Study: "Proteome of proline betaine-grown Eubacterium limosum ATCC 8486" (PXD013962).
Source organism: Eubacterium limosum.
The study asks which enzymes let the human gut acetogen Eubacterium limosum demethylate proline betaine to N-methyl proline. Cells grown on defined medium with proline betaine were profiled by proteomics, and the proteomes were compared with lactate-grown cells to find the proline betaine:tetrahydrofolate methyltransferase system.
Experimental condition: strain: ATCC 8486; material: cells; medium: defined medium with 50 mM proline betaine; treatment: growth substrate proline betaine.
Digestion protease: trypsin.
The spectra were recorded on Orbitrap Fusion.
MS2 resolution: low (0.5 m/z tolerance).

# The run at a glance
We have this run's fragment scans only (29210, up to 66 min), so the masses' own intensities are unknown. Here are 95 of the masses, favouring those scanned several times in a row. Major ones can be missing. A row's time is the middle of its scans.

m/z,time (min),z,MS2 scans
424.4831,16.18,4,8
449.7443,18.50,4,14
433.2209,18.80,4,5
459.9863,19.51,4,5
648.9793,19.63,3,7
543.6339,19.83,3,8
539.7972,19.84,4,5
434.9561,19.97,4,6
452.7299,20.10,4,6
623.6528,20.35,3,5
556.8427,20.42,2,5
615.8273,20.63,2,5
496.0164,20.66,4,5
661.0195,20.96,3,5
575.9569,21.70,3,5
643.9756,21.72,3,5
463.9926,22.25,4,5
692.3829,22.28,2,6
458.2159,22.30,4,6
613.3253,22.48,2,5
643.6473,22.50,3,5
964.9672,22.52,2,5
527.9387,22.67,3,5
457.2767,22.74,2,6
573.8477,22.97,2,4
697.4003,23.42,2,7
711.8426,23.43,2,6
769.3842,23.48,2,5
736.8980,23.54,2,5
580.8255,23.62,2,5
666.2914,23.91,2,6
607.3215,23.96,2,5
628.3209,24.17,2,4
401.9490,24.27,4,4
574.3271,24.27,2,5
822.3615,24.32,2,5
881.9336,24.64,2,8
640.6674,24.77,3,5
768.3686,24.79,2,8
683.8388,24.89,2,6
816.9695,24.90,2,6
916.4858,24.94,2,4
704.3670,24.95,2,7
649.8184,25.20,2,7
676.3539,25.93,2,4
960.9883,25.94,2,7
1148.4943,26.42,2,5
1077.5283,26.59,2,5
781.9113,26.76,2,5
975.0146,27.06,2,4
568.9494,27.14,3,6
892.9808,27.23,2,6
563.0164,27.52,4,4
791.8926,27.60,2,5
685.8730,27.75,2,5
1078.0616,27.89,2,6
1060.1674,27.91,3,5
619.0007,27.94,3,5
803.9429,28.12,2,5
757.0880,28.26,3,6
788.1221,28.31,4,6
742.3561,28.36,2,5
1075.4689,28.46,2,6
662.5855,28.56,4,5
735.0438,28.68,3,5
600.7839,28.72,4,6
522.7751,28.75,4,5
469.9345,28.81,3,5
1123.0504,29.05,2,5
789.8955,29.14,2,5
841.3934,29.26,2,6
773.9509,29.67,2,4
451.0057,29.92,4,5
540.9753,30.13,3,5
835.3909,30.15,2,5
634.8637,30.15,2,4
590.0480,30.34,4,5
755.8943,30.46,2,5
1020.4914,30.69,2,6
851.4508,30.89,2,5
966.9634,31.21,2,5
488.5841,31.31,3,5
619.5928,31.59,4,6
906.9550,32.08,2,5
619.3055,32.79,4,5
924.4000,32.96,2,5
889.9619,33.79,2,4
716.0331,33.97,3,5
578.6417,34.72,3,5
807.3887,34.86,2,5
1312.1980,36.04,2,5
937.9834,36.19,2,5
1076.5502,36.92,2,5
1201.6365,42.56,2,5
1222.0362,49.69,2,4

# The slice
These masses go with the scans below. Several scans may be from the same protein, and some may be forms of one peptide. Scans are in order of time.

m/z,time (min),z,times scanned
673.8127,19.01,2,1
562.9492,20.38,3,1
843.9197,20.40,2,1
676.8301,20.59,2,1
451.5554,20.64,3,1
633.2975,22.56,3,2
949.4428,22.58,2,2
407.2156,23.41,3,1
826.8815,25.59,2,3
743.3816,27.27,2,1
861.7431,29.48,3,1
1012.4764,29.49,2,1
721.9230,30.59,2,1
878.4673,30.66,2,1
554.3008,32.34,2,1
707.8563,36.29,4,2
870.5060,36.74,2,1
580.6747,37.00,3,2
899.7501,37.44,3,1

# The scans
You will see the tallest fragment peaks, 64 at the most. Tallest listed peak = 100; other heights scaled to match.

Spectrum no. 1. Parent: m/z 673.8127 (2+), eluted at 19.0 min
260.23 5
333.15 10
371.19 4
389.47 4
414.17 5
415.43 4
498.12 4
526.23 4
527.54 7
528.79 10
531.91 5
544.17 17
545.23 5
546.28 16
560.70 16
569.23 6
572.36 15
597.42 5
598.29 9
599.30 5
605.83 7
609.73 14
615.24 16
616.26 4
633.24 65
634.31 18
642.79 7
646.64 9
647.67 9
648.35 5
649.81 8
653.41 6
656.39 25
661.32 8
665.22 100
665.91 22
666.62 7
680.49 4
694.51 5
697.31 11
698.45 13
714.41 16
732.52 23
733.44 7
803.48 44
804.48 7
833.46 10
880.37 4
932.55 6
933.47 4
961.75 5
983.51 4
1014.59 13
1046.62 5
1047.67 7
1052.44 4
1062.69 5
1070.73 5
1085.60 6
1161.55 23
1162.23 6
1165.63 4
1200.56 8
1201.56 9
Peaks accounted for: 333.15 -> y(3); 546.28 -> y(5); 633.24 -> y(6); 732.52 -> y(7); 803.48 -> y(8); 932.55 -> y(9); 1046.62 -> y(10); 1161.55 -> y(11); 544.17 -> b(5); 615.24 -> b(6); 1014.59 -> b(10); 1085.60 -> b(11); 1200.56 -> b(12); 414.17 -> y(4)-H2O; 572.36 -> y(11)-H2O^2+; 526.23 -> b(5)-H2O; 598.29 -> b(6)-NH3; 697.31 -> b(7)-NH3; 714.41 -> y(7)-H2O or b(7); 665.22 -> parent-H2O^2+; 545.23 -> b(5) isotope; 634.31 -> y(6) isotope; 733.44 -> y(7) isotope; 804.48 -> y(8) isotope; 933.47 -> y(9) isotope
Shortlist:
1) NADNEAVSNVADK, probability 99%
From: Fe/B12 periplasmic-binding domain-containing protein (B2M23_09725, A0AAC9QU63)

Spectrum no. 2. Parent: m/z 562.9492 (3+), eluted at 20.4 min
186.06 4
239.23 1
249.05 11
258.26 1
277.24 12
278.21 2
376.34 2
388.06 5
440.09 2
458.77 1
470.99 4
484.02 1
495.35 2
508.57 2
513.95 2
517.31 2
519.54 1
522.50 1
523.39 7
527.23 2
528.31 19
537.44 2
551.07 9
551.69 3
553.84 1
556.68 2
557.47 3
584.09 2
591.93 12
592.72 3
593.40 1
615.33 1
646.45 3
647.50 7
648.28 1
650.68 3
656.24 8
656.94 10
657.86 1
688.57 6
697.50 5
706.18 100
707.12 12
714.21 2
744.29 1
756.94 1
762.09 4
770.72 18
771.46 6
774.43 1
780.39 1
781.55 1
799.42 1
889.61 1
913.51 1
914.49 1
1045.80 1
Peaks accounted for: 646.45 -> y(5); 523.39 -> y(9)^2+; 591.93 -> y(10)^2+; 656.24 -> y(11)^2+; 706.18 -> y(12)^2+; 770.72 -> y(13)^2+; 277.24 -> b(2); 650.68 -> b(11)^2+; 647.50 -> y(11)-H2O^2+; 249.05 -> a(2)
Shortlist:
1) FEVEHGVDKEEIQK, probability 99%
From: Phenylacetate-coenzyme A ligase (B2M23_02320, A0AAC9W1W8)

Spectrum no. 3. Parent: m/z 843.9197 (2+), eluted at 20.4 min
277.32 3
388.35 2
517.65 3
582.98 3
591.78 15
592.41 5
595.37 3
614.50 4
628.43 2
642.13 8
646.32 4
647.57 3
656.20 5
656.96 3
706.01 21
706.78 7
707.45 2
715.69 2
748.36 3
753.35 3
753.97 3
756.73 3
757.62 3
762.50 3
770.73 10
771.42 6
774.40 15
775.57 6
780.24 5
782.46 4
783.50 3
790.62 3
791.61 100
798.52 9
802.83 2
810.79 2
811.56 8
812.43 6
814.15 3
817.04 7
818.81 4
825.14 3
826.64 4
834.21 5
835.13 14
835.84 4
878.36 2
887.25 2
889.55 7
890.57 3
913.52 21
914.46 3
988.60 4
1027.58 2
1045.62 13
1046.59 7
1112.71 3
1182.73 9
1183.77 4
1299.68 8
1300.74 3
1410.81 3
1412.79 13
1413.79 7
The same neutral mass as scan 2, in a different charge state and at about the same time. The peaks in common include that scan's b(2), y(5), y(10)^2+, y(12)^2+ and y(13)^2+.
Peaks accounted for: 388.35 -> y(3); 646.32 -> y(5); 774.40 -> y(6); 889.55 -> y(7); 988.60 -> y(8); 1045.62 -> y(9); 1182.73 -> y(10); 591.78 -> y(10)^2+; 1410.81 -> y(12); 706.01 -> y(12)^2+; 770.73 -> y(13)^2+; 277.32 -> b(2); 798.52 -> b(7); 913.52 -> b(8); 1299.68 -> b(11); 1412.79 -> b(12); 628.43 -> y(5)-H2O; 1027.58 -> y(9)-H2O; 835.13 -> parent-H2O^2+; 775.57 -> y(6) isotope; 890.57 -> y(7) isotope; 914.46 -> b(8) isotope; 1046.59 -> y(9) isotope; 1183.77 -> y(10) isotope; 1300.74 -> b(11) isotope; 1413.79 -> b(12) isotope
Shortlist:
1) FEVEHGVDKEEIQK, probability 99%
From: Phenylacetate-coenzyme A ligase (B2M23_02320, A0AAC9W1W8)

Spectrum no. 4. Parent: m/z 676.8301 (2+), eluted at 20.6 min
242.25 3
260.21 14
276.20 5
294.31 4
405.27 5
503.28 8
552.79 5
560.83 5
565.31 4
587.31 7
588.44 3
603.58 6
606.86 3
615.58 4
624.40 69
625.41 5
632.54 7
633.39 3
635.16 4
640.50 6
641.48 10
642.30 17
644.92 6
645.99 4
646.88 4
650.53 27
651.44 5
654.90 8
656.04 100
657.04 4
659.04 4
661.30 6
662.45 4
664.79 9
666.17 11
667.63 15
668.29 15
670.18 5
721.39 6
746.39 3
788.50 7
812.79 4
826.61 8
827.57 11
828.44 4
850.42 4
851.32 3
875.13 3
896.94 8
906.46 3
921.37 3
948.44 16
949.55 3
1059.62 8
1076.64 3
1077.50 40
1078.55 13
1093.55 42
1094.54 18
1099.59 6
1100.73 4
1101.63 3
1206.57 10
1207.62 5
Peaks accounted for: 260.21 -> y(2); 503.28 -> y(5); 788.50 -> y(8); 948.44 -> y(9); 1077.50 -> y(10); 276.20 -> b(2); 405.27 -> b(3); 565.31 -> b(4); 721.39 -> b(6); 850.42 -> b(7); 921.37 -> b(8); 1093.55 -> b(10); 1206.57 -> b(11); 242.25 -> y(2)-H2O; 667.63 -> parent-H2O^2+; 949.55 -> y(9) isotope; 1078.55 -> y(10) isotope; 1094.54 -> b(10) isotope; 1207.62 -> b(11) isotope
Shortlist:
1) FKEC[Carbamidomethyl]GVEAGDIK, probability 99%
From: Phenylacetate-coenzyme A ligase (B2M23_02320, A0AAC9W1W8)

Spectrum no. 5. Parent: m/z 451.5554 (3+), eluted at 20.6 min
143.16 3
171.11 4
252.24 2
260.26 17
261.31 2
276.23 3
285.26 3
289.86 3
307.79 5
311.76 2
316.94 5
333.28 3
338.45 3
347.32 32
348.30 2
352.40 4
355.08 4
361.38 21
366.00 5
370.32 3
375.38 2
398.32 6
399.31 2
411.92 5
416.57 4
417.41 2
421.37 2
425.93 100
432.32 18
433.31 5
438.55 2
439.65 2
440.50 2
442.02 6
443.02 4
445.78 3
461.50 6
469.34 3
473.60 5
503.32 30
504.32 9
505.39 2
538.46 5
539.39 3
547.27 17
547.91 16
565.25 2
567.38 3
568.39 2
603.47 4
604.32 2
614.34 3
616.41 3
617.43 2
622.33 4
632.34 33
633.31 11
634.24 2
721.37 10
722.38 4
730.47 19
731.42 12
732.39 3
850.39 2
Same neutral mass as scan 4, at another charge and at about the same time. Recurring here: that scan's b(2), b(4), b(6), b(7), y(2) and y(5).
Peaks accounted for: 260.26 -> y(2); 375.38 -> y(3); 432.32 -> y(4); 503.32 -> y(5); 632.34 -> y(6); 603.47 -> y(11)^2+; 276.23 -> b(2); 565.25 -> b(4); 622.33 -> b(5); 721.37 -> b(6); 361.38 -> b(6)^2+; 850.39 -> b(7); 425.93 -> b(7)^2+; 547.27 -> b(4)-H2O or b(10)^2+; 433.31 -> y(4) isotope; 504.32 -> y(5) isotope; 633.31 -> y(6) isotope; 722.38 -> b(6) isotope
Shortlist:
1) FKEC[Carbamidomethyl]GVEAGDIK, probability 99%
From: Phenylacetate-coenzyme A ligase (B2M23_02320, A0AAC9W1W8)

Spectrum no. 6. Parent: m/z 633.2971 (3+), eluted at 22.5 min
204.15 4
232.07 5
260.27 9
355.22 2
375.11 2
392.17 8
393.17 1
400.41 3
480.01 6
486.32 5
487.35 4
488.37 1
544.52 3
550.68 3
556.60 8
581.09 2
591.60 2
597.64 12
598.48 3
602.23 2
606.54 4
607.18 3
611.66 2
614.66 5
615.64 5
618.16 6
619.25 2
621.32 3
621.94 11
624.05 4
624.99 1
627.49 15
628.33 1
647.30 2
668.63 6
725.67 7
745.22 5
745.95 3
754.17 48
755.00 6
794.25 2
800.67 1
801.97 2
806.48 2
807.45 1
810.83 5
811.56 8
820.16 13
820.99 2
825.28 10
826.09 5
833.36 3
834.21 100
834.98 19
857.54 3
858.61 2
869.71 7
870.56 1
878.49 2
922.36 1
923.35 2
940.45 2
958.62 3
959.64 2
Peaks accounted for: 260.27 -> y(2); 486.32 -> y(4); 857.54 -> y(8); 958.62 -> y(9); 480.01 -> y(9)^2+; 544.52 -> y(10)^2+; 618.16 -> y(11)^2+; 668.63 -> y(12)^2+; 725.67 -> y(13)^2+; 754.17 -> y(14)^2+; 834.21 -> y(15)^2+; 556.60 -> y(15)^3+; 869.71 -> y(16)^2+; 232.07 -> b(2); 392.17 -> b(3); 820.16 -> b(15)^2+; 204.15 -> a(2); 825.28 -> y(15)-H2O^2+ or y(15)-NH3^2+; 627.49 -> parent-H2O^3+; 393.17 -> b(3) isotope; 858.61 -> y(8) isotope; 959.64 -> y(9) isotope
Shortlist:
1) C[Carbamidomethyl]AC[Carbamidomethyl]GNTFETGSVKPELK, probability 99%
From: Large ribosomal subunit protein bL31 (rpmE, A0A0U3ECH4)

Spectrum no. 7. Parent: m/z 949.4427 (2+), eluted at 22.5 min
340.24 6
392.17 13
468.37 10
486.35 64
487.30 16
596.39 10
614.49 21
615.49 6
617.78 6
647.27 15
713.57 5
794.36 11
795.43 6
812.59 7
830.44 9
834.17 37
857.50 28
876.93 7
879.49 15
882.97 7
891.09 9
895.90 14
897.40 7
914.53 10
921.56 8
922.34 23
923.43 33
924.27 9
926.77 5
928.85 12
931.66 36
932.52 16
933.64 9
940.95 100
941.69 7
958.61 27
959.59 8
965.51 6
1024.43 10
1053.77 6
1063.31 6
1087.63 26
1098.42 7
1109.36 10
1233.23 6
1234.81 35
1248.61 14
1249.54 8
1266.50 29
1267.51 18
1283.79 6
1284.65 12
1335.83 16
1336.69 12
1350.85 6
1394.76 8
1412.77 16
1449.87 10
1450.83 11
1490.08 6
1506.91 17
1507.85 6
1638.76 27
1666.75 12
Same neutral mass as scan 6, in a different charge state and at about the same time. Recurring here: that scan's b(3), y(4), y(8), y(9), y(11)^2+ and y(15)^2+.
Peaks accounted for: 486.35 -> y(4); 614.49 -> y(5); 713.57 -> y(6); 857.50 -> y(8); 958.61 -> y(9); 1087.63 -> y(10); 1234.81 -> y(11); 617.78 -> y(11)^2+; 1335.83 -> y(12); 1449.87 -> y(13); 1506.91 -> y(14); 1666.75 -> y(15); 834.17 -> y(15)^2+; 392.17 -> b(3); 1098.42 -> b(10); 1284.65 -> b(12); 1412.77 -> b(13); 1638.76 -> b(15); 468.37 -> y(4)-H2O; 596.39 -> y(5)-H2O; 941.69 -> y(9)-NH3; 647.27 -> b(6)-NH3; 794.36 -> b(7)-NH3; 922.34 -> b(8)-H2O; 923.43 -> b(8)-NH3; 1024.43 -> b(9)-NH3; 1266.50 -> b(12)-H2O; 487.30 -> y(4) isotope; 615.49 -> y(5) isotope; 795.43 -> b(7)-NH3 isotope; 924.27 -> b(8)-NH3 isotope; 959.59 -> y(9) isotope; 1336.69 -> y(12) isotope; 1450.83 -> y(13) isotope; 1507.85 -> y(14) isotope
Shortlist:
1) C[Carbamidomethyl]AC[Carbamidomethyl]GNTFETGSVKPELK, probability 99%
From: Large ribosomal subunit protein bL31 (rpmE, A0A0U3ECH4)

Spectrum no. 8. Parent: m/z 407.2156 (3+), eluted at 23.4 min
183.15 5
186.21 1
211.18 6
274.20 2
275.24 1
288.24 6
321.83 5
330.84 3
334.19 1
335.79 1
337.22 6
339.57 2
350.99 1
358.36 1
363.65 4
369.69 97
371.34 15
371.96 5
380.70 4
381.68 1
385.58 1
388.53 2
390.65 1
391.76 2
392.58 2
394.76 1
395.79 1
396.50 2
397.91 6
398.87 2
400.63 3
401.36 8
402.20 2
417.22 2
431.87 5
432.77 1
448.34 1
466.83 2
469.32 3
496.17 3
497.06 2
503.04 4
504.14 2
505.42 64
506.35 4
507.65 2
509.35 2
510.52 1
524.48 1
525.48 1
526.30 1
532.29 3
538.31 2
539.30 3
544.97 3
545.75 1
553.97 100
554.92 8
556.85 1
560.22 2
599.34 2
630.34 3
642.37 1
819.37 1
Peaks accounted for: 288.24 -> y(2); 532.29 -> y(4); 330.84 -> y(5)^2+; 431.87 -> y(7)^2+; 505.42 -> y(8)^2+; 553.97 -> y(9)^2+; 369.69 -> y(9)^3+; 211.18 -> b(2); 466.83 -> b(8)^2+; 183.15 -> a(2); 401.36 -> parent-H2O^3+
Shortlist:
1) LPFSDKDELR, probability 99%
From: Phenylacetate-coenzyme A ligase (B2M23_02320, A0AAC9W1W8)

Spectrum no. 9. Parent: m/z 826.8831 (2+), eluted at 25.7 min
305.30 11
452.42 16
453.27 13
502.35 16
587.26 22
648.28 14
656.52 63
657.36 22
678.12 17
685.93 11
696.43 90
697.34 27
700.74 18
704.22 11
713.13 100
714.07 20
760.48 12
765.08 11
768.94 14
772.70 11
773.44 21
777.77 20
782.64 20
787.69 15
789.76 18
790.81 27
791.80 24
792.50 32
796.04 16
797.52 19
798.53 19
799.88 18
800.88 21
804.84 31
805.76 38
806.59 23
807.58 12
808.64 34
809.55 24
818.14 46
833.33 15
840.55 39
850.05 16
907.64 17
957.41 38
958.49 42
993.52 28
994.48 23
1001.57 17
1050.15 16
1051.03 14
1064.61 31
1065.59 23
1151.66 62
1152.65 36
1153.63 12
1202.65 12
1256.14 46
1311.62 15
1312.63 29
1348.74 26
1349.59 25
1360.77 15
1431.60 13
Peaks accounted for: 305.30 -> y(3); 452.42 -> y(4); 696.43 -> y(6); 993.52 -> y(8); 1064.61 -> y(9); 1151.66 -> y(10); 1311.62 -> y(11); 656.52 -> y(11)^2+; 713.13 -> y(12)^2+; 502.35 -> b(4); 957.41 -> b(8); 1348.74 -> b(11); 1431.60 -> b(12)-H2O; 818.14 -> parent-H2O^2+; 697.34 -> y(6) isotope; 994.48 -> y(8) isotope; 1065.59 -> y(9) isotope; 1152.65 -> y(10) isotope; 1349.59 -> b(11) isotope
Shortlist:
1) VEIC[Carbamidomethyl]SAC[Carbamidomethyl]HPFFTGK, probability 99%
From: Large ribosomal subunit protein bL31 (rpmE, A0A0U3ECH4)

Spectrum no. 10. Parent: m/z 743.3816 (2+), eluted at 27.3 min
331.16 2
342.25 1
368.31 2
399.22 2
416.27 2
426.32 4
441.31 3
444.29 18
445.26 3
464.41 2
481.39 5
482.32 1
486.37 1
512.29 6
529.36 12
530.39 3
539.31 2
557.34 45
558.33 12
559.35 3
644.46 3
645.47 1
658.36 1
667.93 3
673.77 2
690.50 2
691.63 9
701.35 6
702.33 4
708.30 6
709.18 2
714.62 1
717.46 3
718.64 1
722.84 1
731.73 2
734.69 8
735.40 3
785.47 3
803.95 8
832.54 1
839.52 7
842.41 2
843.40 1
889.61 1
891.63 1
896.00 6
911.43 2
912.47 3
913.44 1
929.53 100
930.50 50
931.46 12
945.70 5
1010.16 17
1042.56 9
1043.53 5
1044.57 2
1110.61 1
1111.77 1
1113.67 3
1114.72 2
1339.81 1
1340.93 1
Peaks accounted for: 644.46 -> y(6); 701.35 -> y(7); 929.53 -> y(9); 1042.56 -> y(10); 1113.67 -> y(11); 444.29 -> b(5); 557.34 -> b(6); 785.47 -> b(8); 842.41 -> b(9); 1110.61 -> b(12); 912.47 -> y(9)-NH3; 426.32 -> b(5)-H2O; 416.27 -> a(5); 529.36 -> a(6); 445.26 -> b(5) isotope; 558.33 -> b(6) isotope; 645.47 -> y(6) isotope; 843.40 -> b(9) isotope; 913.44 -> y(9)-NH3 isotope; 930.50 -> y(9) isotope; 1043.53 -> y(10) isotope; 1114.72 -> y(11) isotope
Shortlist:
1) LGAMAIPMGPGNTQK, probability 99%
From: Phenylacetate-coenzyme A ligase (B2M23_02320, A0AAC9W1W8)

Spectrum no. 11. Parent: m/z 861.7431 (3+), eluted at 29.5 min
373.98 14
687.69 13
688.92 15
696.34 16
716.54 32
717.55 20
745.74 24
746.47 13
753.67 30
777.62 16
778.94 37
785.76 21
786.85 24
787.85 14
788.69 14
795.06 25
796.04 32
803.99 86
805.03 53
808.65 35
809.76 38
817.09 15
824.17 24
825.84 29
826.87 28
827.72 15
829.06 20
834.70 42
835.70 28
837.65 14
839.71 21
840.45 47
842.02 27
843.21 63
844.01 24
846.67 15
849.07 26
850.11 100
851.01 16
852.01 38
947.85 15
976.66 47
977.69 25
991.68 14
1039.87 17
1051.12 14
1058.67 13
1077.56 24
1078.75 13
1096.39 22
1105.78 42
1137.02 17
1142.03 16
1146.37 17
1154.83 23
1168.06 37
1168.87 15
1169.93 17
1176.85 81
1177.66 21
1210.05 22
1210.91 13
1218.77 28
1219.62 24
Peaks accounted for: 716.54 -> y(6); 976.66 -> y(8); 1077.56 -> y(9); 688.92 -> y(12)^2+; 745.74 -> y(13)^2+; 1176.85 -> y(21)^2+; 696.34 -> b(13)^2+; 753.67 -> b(14)^2+; 803.99 -> b(15)^2+; 1154.83 -> b(21)^2+; 1218.77 -> b(22)^2+; 795.06 -> b(15)-H2O^2+; 977.69 -> y(8) isotope; 1078.75 -> y(9) isotope
Shortlist:
1) VMAYNMHGSTNANNTIFNDIVQK at M+1, probability 98%
From: Fe/B12 periplasmic-binding domain-containing protein (B2M23_09725, A0AAC9QU63)

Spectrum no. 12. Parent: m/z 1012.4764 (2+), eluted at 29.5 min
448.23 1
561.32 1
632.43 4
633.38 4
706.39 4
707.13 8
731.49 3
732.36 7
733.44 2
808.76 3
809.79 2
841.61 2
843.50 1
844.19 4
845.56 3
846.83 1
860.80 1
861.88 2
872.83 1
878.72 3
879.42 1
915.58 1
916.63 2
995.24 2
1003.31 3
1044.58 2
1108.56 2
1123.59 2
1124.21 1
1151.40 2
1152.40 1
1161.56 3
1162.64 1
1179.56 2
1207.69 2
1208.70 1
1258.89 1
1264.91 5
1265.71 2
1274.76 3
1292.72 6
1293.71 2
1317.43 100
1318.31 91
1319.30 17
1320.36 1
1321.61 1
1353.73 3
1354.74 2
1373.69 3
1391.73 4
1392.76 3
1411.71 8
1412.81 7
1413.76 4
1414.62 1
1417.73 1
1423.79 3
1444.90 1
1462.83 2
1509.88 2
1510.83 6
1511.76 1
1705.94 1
Peaks accounted for: 633.38 -> y(6); 732.36 -> y(7); 845.56 -> y(8); 1207.69 -> y(11); 1423.79 -> y(13); 1510.83 -> y(14); 1108.56 -> b(10); 1292.72 -> b(12); 1391.73 -> b(13); 1462.83 -> b(14); 1161.56 -> b(11)-H2O; 1274.76 -> b(12)-H2O; 1373.69 -> b(13)-H2O; 733.44 -> y(7) isotope; 1208.70 -> y(11) isotope; 1293.71 -> b(12) isotope; 1392.76 -> b(13) isotope; 1511.76 -> y(14) isotope
Shortlist:
1) EIDGVSSEYQAIVANEN[Deamidated]GK, probability 95%
From: Phenylacetate-coenzyme A ligase (B2M23_02320, A0AAC9W1W8)

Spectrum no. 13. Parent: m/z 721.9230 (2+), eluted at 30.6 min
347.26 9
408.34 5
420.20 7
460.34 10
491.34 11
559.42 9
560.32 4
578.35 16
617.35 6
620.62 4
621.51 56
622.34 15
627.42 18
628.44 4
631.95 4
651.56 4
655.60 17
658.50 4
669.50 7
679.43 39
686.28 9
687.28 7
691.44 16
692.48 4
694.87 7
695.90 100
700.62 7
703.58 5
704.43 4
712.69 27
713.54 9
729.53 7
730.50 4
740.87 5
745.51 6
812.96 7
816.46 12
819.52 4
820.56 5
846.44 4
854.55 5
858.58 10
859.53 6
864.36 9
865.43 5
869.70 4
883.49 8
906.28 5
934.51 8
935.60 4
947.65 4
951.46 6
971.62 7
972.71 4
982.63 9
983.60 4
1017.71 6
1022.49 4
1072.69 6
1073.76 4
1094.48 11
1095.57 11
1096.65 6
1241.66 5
Peaks accounted for: 347.26 -> y(3); 460.34 -> y(4); 559.42 -> y(5); 658.50 -> y(6); 729.53 -> y(7); 858.58 -> y(8); 971.62 -> y(9); 1072.69 -> y(10); 883.49 -> b(9); 982.63 -> b(10); 1095.57 -> b(11); 712.69 -> parent-H2O^2+; 560.32 -> y(5) isotope; 730.50 -> y(7) isotope; 859.53 -> y(8) isotope; 972.71 -> y(9) isotope; 983.60 -> b(10) isotope; 1073.76 -> y(10) isotope; 1096.65 -> b(11) isotope
Shortlist:
1) LAGQTLEAVVIATR at M+1, probability 90%
From: Glycerol-3-phosphate dehydrogenase (B2M23_14285, A0AAC9QVA1)

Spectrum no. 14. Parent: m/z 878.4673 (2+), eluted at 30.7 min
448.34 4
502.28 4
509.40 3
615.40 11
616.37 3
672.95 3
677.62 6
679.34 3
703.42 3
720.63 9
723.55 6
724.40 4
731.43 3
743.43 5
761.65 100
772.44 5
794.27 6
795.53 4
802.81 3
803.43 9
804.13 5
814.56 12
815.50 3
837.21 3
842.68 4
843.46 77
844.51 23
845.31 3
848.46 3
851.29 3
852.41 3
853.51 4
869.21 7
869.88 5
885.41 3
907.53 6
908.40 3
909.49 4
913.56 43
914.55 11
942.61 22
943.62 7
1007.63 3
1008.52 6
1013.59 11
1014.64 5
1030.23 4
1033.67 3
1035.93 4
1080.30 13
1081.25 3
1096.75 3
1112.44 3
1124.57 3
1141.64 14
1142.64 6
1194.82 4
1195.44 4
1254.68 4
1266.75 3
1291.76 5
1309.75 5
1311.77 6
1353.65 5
Peaks accounted for: 843.46 -> y(7); 942.61 -> y(8); 1013.59 -> y(9); 1141.64 -> y(10); 1311.77 -> y(12); 761.65 -> y(14)^2+; 615.40 -> b(6); 743.43 -> b(7); 814.56 -> b(8); 913.56 -> b(9); 1124.57 -> y(10)-NH3; 616.37 -> b(6) isotope; 815.50 -> b(8) isotope; 844.51 -> y(7) isotope; 914.55 -> b(9) isotope; 943.62 -> y(8) isotope; 1014.64 -> y(9) isotope; 1142.64 -> y(10) isotope
Shortlist:
1) AYPLGIQAVPDEEVVR, probability 99%
From: Phenylacetate-coenzyme A ligase (B2M23_02320, A0AAC9W1W8)

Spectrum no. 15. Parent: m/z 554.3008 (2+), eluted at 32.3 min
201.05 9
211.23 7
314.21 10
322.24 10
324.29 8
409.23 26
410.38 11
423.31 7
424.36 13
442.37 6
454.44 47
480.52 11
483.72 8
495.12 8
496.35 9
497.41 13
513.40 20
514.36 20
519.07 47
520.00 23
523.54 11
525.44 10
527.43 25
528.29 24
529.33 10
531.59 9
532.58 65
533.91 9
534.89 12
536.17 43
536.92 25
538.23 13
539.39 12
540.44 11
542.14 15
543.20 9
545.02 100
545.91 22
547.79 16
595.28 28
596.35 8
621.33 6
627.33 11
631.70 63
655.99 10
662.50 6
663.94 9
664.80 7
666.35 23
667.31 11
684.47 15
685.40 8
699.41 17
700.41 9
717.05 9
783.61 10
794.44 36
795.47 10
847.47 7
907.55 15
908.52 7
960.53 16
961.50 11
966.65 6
Peaks accounted for: 322.24 -> y(2); 409.23 -> y(3); 595.28 -> y(4); 666.35 -> y(5); 794.44 -> y(6); 907.55 -> y(7); 454.44 -> y(7)^2+; 201.05 -> b(2); 314.21 -> b(3); 442.37 -> b(4); 513.40 -> b(5); 699.41 -> b(6); 424.36 -> b(4)-H2O; 496.35 -> b(5)-NH3; 545.02 -> parent-H2O^2+; 596.35 -> y(4) isotope; 667.31 -> y(5) isotope; 700.41 -> b(6) isotope; 795.47 -> y(6) isotope; 908.52 -> y(7) isotope
Shortlist:
1) SLIQAWSFR, probability 99%
From: Winged helix DNA-binding domain-containing protein (B2M23_16650, A0AAC9W4E2)

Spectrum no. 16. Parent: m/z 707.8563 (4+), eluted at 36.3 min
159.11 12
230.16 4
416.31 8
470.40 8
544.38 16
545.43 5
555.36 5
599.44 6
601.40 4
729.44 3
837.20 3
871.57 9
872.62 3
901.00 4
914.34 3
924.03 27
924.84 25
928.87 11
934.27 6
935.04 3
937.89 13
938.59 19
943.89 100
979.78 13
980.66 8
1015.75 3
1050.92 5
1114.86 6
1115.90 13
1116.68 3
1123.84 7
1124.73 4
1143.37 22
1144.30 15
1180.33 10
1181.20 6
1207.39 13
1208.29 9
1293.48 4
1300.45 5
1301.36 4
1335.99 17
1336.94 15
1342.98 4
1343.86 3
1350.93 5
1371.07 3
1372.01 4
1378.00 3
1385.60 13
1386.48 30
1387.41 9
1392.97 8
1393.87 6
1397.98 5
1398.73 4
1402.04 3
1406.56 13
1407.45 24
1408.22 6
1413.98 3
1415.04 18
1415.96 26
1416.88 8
Peaks accounted for: nothing assigned
Shortlist: unassigned

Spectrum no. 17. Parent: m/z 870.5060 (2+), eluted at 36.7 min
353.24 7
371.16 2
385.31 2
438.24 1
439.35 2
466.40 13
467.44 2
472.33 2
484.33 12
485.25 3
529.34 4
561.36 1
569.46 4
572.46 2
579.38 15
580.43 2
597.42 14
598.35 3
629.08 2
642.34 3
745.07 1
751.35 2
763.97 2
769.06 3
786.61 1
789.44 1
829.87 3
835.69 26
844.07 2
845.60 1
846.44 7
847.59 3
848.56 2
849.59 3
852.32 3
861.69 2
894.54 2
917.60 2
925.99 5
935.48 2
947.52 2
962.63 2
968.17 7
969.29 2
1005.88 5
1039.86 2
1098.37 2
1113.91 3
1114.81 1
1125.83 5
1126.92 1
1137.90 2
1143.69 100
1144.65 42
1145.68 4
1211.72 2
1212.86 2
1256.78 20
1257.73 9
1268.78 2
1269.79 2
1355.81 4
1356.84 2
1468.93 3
Peaks accounted for: 472.33 -> y(4); 529.34 -> y(5); 642.34 -> y(6); 846.44 -> y(8); 917.60 -> y(9); 1143.69 -> y(11); 1256.78 -> y(12); 484.33 -> b(5); 597.42 -> b(6); 894.54 -> b(9); 1211.72 -> b(12); 1268.78 -> b(13); 1468.93 -> b(15); 466.40 -> b(5)-H2O; 579.38 -> b(6)-H2O; 569.46 -> a(6); 861.69 -> parent-H2O^2+; 467.44 -> b(5)-H2O isotope; 485.25 -> b(5) isotope; 580.43 -> b(6)-H2O isotope; 598.35 -> b(6) isotope; 847.59 -> y(8) isotope; 1144.65 -> y(11) isotope; 1212.86 -> b(12) isotope; 1257.73 -> y(12) isotope; 1269.79 -> b(13) isotope
Shortlist:
1) IGITVIPEAGFIGSLPR, probability 99%
From: Phenylacetate-coenzyme A ligase (B2M23_02320, A0AAC9W1W8)

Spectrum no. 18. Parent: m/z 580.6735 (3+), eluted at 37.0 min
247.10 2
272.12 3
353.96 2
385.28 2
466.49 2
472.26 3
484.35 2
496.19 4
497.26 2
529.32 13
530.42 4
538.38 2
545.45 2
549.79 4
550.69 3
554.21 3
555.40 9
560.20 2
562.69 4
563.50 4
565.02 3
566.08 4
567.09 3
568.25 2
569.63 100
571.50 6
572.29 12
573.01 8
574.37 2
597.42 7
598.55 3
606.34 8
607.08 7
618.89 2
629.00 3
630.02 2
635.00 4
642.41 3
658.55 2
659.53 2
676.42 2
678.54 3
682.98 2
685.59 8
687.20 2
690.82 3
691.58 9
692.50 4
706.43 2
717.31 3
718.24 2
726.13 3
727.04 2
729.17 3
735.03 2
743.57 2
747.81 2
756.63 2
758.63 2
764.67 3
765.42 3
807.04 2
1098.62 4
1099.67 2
Same neutral mass as scan 17, in a different charge state and at about the same time. Shared peaks include that scan's b(5), b(6), y(4), y(5) and y(6).
Peaks accounted for: 272.12 -> y(2); 472.26 -> y(4); 529.32 -> y(5); 642.41 -> y(6); 572.29 -> y(11)^2+; 629.00 -> y(12)^2+; 729.17 -> y(14)^2+; 484.35 -> b(5); 597.42 -> b(6); 1098.62 -> b(11); 549.79 -> b(11)^2+; 606.34 -> b(12)^2+; 635.00 -> b(13)^2+; 735.03 -> b(15)^2+; 530.42 -> y(5) isotope; 598.55 -> b(6) isotope; 1099.67 -> b(11) isotope
Shortlist:
1) IGITVIPEAGFIGSLPR, probability 99%
From: Phenylacetate-coenzyme A ligase (B2M23_02320, A0AAC9W1W8)

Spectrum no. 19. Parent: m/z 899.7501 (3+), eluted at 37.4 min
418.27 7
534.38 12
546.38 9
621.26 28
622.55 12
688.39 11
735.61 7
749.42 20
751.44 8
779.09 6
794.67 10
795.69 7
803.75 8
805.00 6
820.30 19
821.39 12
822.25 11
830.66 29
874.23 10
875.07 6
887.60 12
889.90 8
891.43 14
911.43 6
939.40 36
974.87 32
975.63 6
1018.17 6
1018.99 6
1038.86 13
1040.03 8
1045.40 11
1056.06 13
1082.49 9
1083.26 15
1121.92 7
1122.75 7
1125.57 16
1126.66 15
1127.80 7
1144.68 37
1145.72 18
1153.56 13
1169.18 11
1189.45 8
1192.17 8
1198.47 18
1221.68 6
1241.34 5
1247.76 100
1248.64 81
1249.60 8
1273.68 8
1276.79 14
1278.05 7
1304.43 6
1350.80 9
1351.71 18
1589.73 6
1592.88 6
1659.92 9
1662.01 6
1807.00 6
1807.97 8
Peaks accounted for: 534.38 -> y(5); 621.26 -> y(6); 749.42 -> y(7); 820.30 -> y(8); 891.43 -> y(9); 1045.40 -> b(10); 1144.68 -> b(11); 1273.68 -> b(12); 794.67 -> b(15)^2+; 939.40 -> b(18)^2+; 974.87 -> b(19)^2+; 1038.86 -> b(20)^2+; 1082.49 -> b(21)^2+; 1221.68 -> y(12)-NH3; 821.39 -> y(8) isotope; 1145.72 -> b(11) isotope
Shortlist:
1) AGLTIDDMDLVEANEAFAAQSC[Carbamidomethyl]AVGK at M+1, probability 90%
From: Acetyl-CoA acetyltransferase (B2M23_01195, A0AAC9QRC8)

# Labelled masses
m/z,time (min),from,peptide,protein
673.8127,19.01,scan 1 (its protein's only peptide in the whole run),NADNEAVSNVADK,Fe/B12 periplasmic-binding domain-containing protein (A0AAC9QU63) (rests on one peptide)
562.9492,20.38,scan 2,FEVEHGVDKEEIQK,Phenylacetate-coenzyme A ligase (A0AAC9W1W8)
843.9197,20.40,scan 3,FEVEHGVDKEEIQK,Phenylacetate-coenzyme A ligase (A0AAC9W1W8)
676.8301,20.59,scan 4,FKEC[Carbamidomethyl]GVEAGDIK,Phenylacetate-coenzyme A ligase (A0AAC9W1W8)
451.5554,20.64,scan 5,FKEC[Carbamidomethyl]GVEAGDIK,Phenylacetate-coenzyme A ligase (A0AAC9W1W8)
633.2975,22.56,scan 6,C[Carbamidomethyl]AC[Carbamidomethyl]GNTFETGSVKPELK,rpmE
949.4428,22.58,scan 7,C[Carbamidomethyl]AC[Carbamidomethyl]GNTFETGSVKPELK,rpmE
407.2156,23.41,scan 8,LPFSDKDELR,Phenylacetate-coenzyme A ligase (A0AAC9W1W8)
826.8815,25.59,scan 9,VEIC[Carbamidomethyl]SAC[Carbamidomethyl]HPFFTGK,rpmE
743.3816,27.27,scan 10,LGAMAIPMGPGNTQK,Phenylacetate-coenzyme A ligase (A0AAC9W1W8)
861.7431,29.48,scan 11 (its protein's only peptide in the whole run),VMAYNMHGSTNANNTIFNDIVQK at M+1,Fe/B12 periplasmic-binding domain-containing protein (A0AAC9QU63) (rests on one peptide)
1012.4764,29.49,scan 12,EIDGVSSEYQAIVANEN[Deamidated]GK,Phenylacetate-coenzyme A ligase (A0AAC9W1W8)
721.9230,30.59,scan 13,LAGQTLEAVVIATR at M+1,Glycerol-3-phosphate dehydrogenase (A0AAC9QVA1)
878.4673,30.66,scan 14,AYPLGIQAVPDEEVVR,Phenylacetate-coenzyme A ligase (A0AAC9W1W8)
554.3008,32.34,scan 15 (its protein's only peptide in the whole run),SLIQAWSFR,Winged helix DNA-binding domain-containing protein (A0AAC9W4E2) (rests on one peptide)
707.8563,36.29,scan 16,no label,-
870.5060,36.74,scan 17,IGITVIPEAGFIGSLPR,Phenylacetate-coenzyme A ligase (A0AAC9W1W8)
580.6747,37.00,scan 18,IGITVIPEAGFIGSLPR,Phenylacetate-coenzyme A ligase (A0AAC9W1W8)
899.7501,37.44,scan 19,AGLTIDDMDLVEANEAFAAQSC[Carbamidomethyl]AVGK at M+1,Acetyl-CoA acetyltransferase (A0AAC9QRC8)

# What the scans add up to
- Scans 1 and 11: 2 peptides of Fe/B12 periplasmic-binding domain-containing protein (B2M23_09725, A0AAC9QU63). These scans cover residues 92-104 and 204-226 of its 325 residues.
- Scans 2, 3, 4, 5, 8, 10, 12, 14, 17 and 18: 7 peptides of Phenylacetate-coenzyme A ligase (B2M23_02320, A0AAC9W1W8). These scans cover residues 27-38, 46-55, 57-72, 137-151, 333-351, 358-371 and 381-397 of its 411 residues.
- Scans 6, 7 and 9: 2 peptides of Large ribosomal subunit protein bL31 (rpmE, A0A0U3ECH4). These scans cover residues 16-46 of its 68 residues.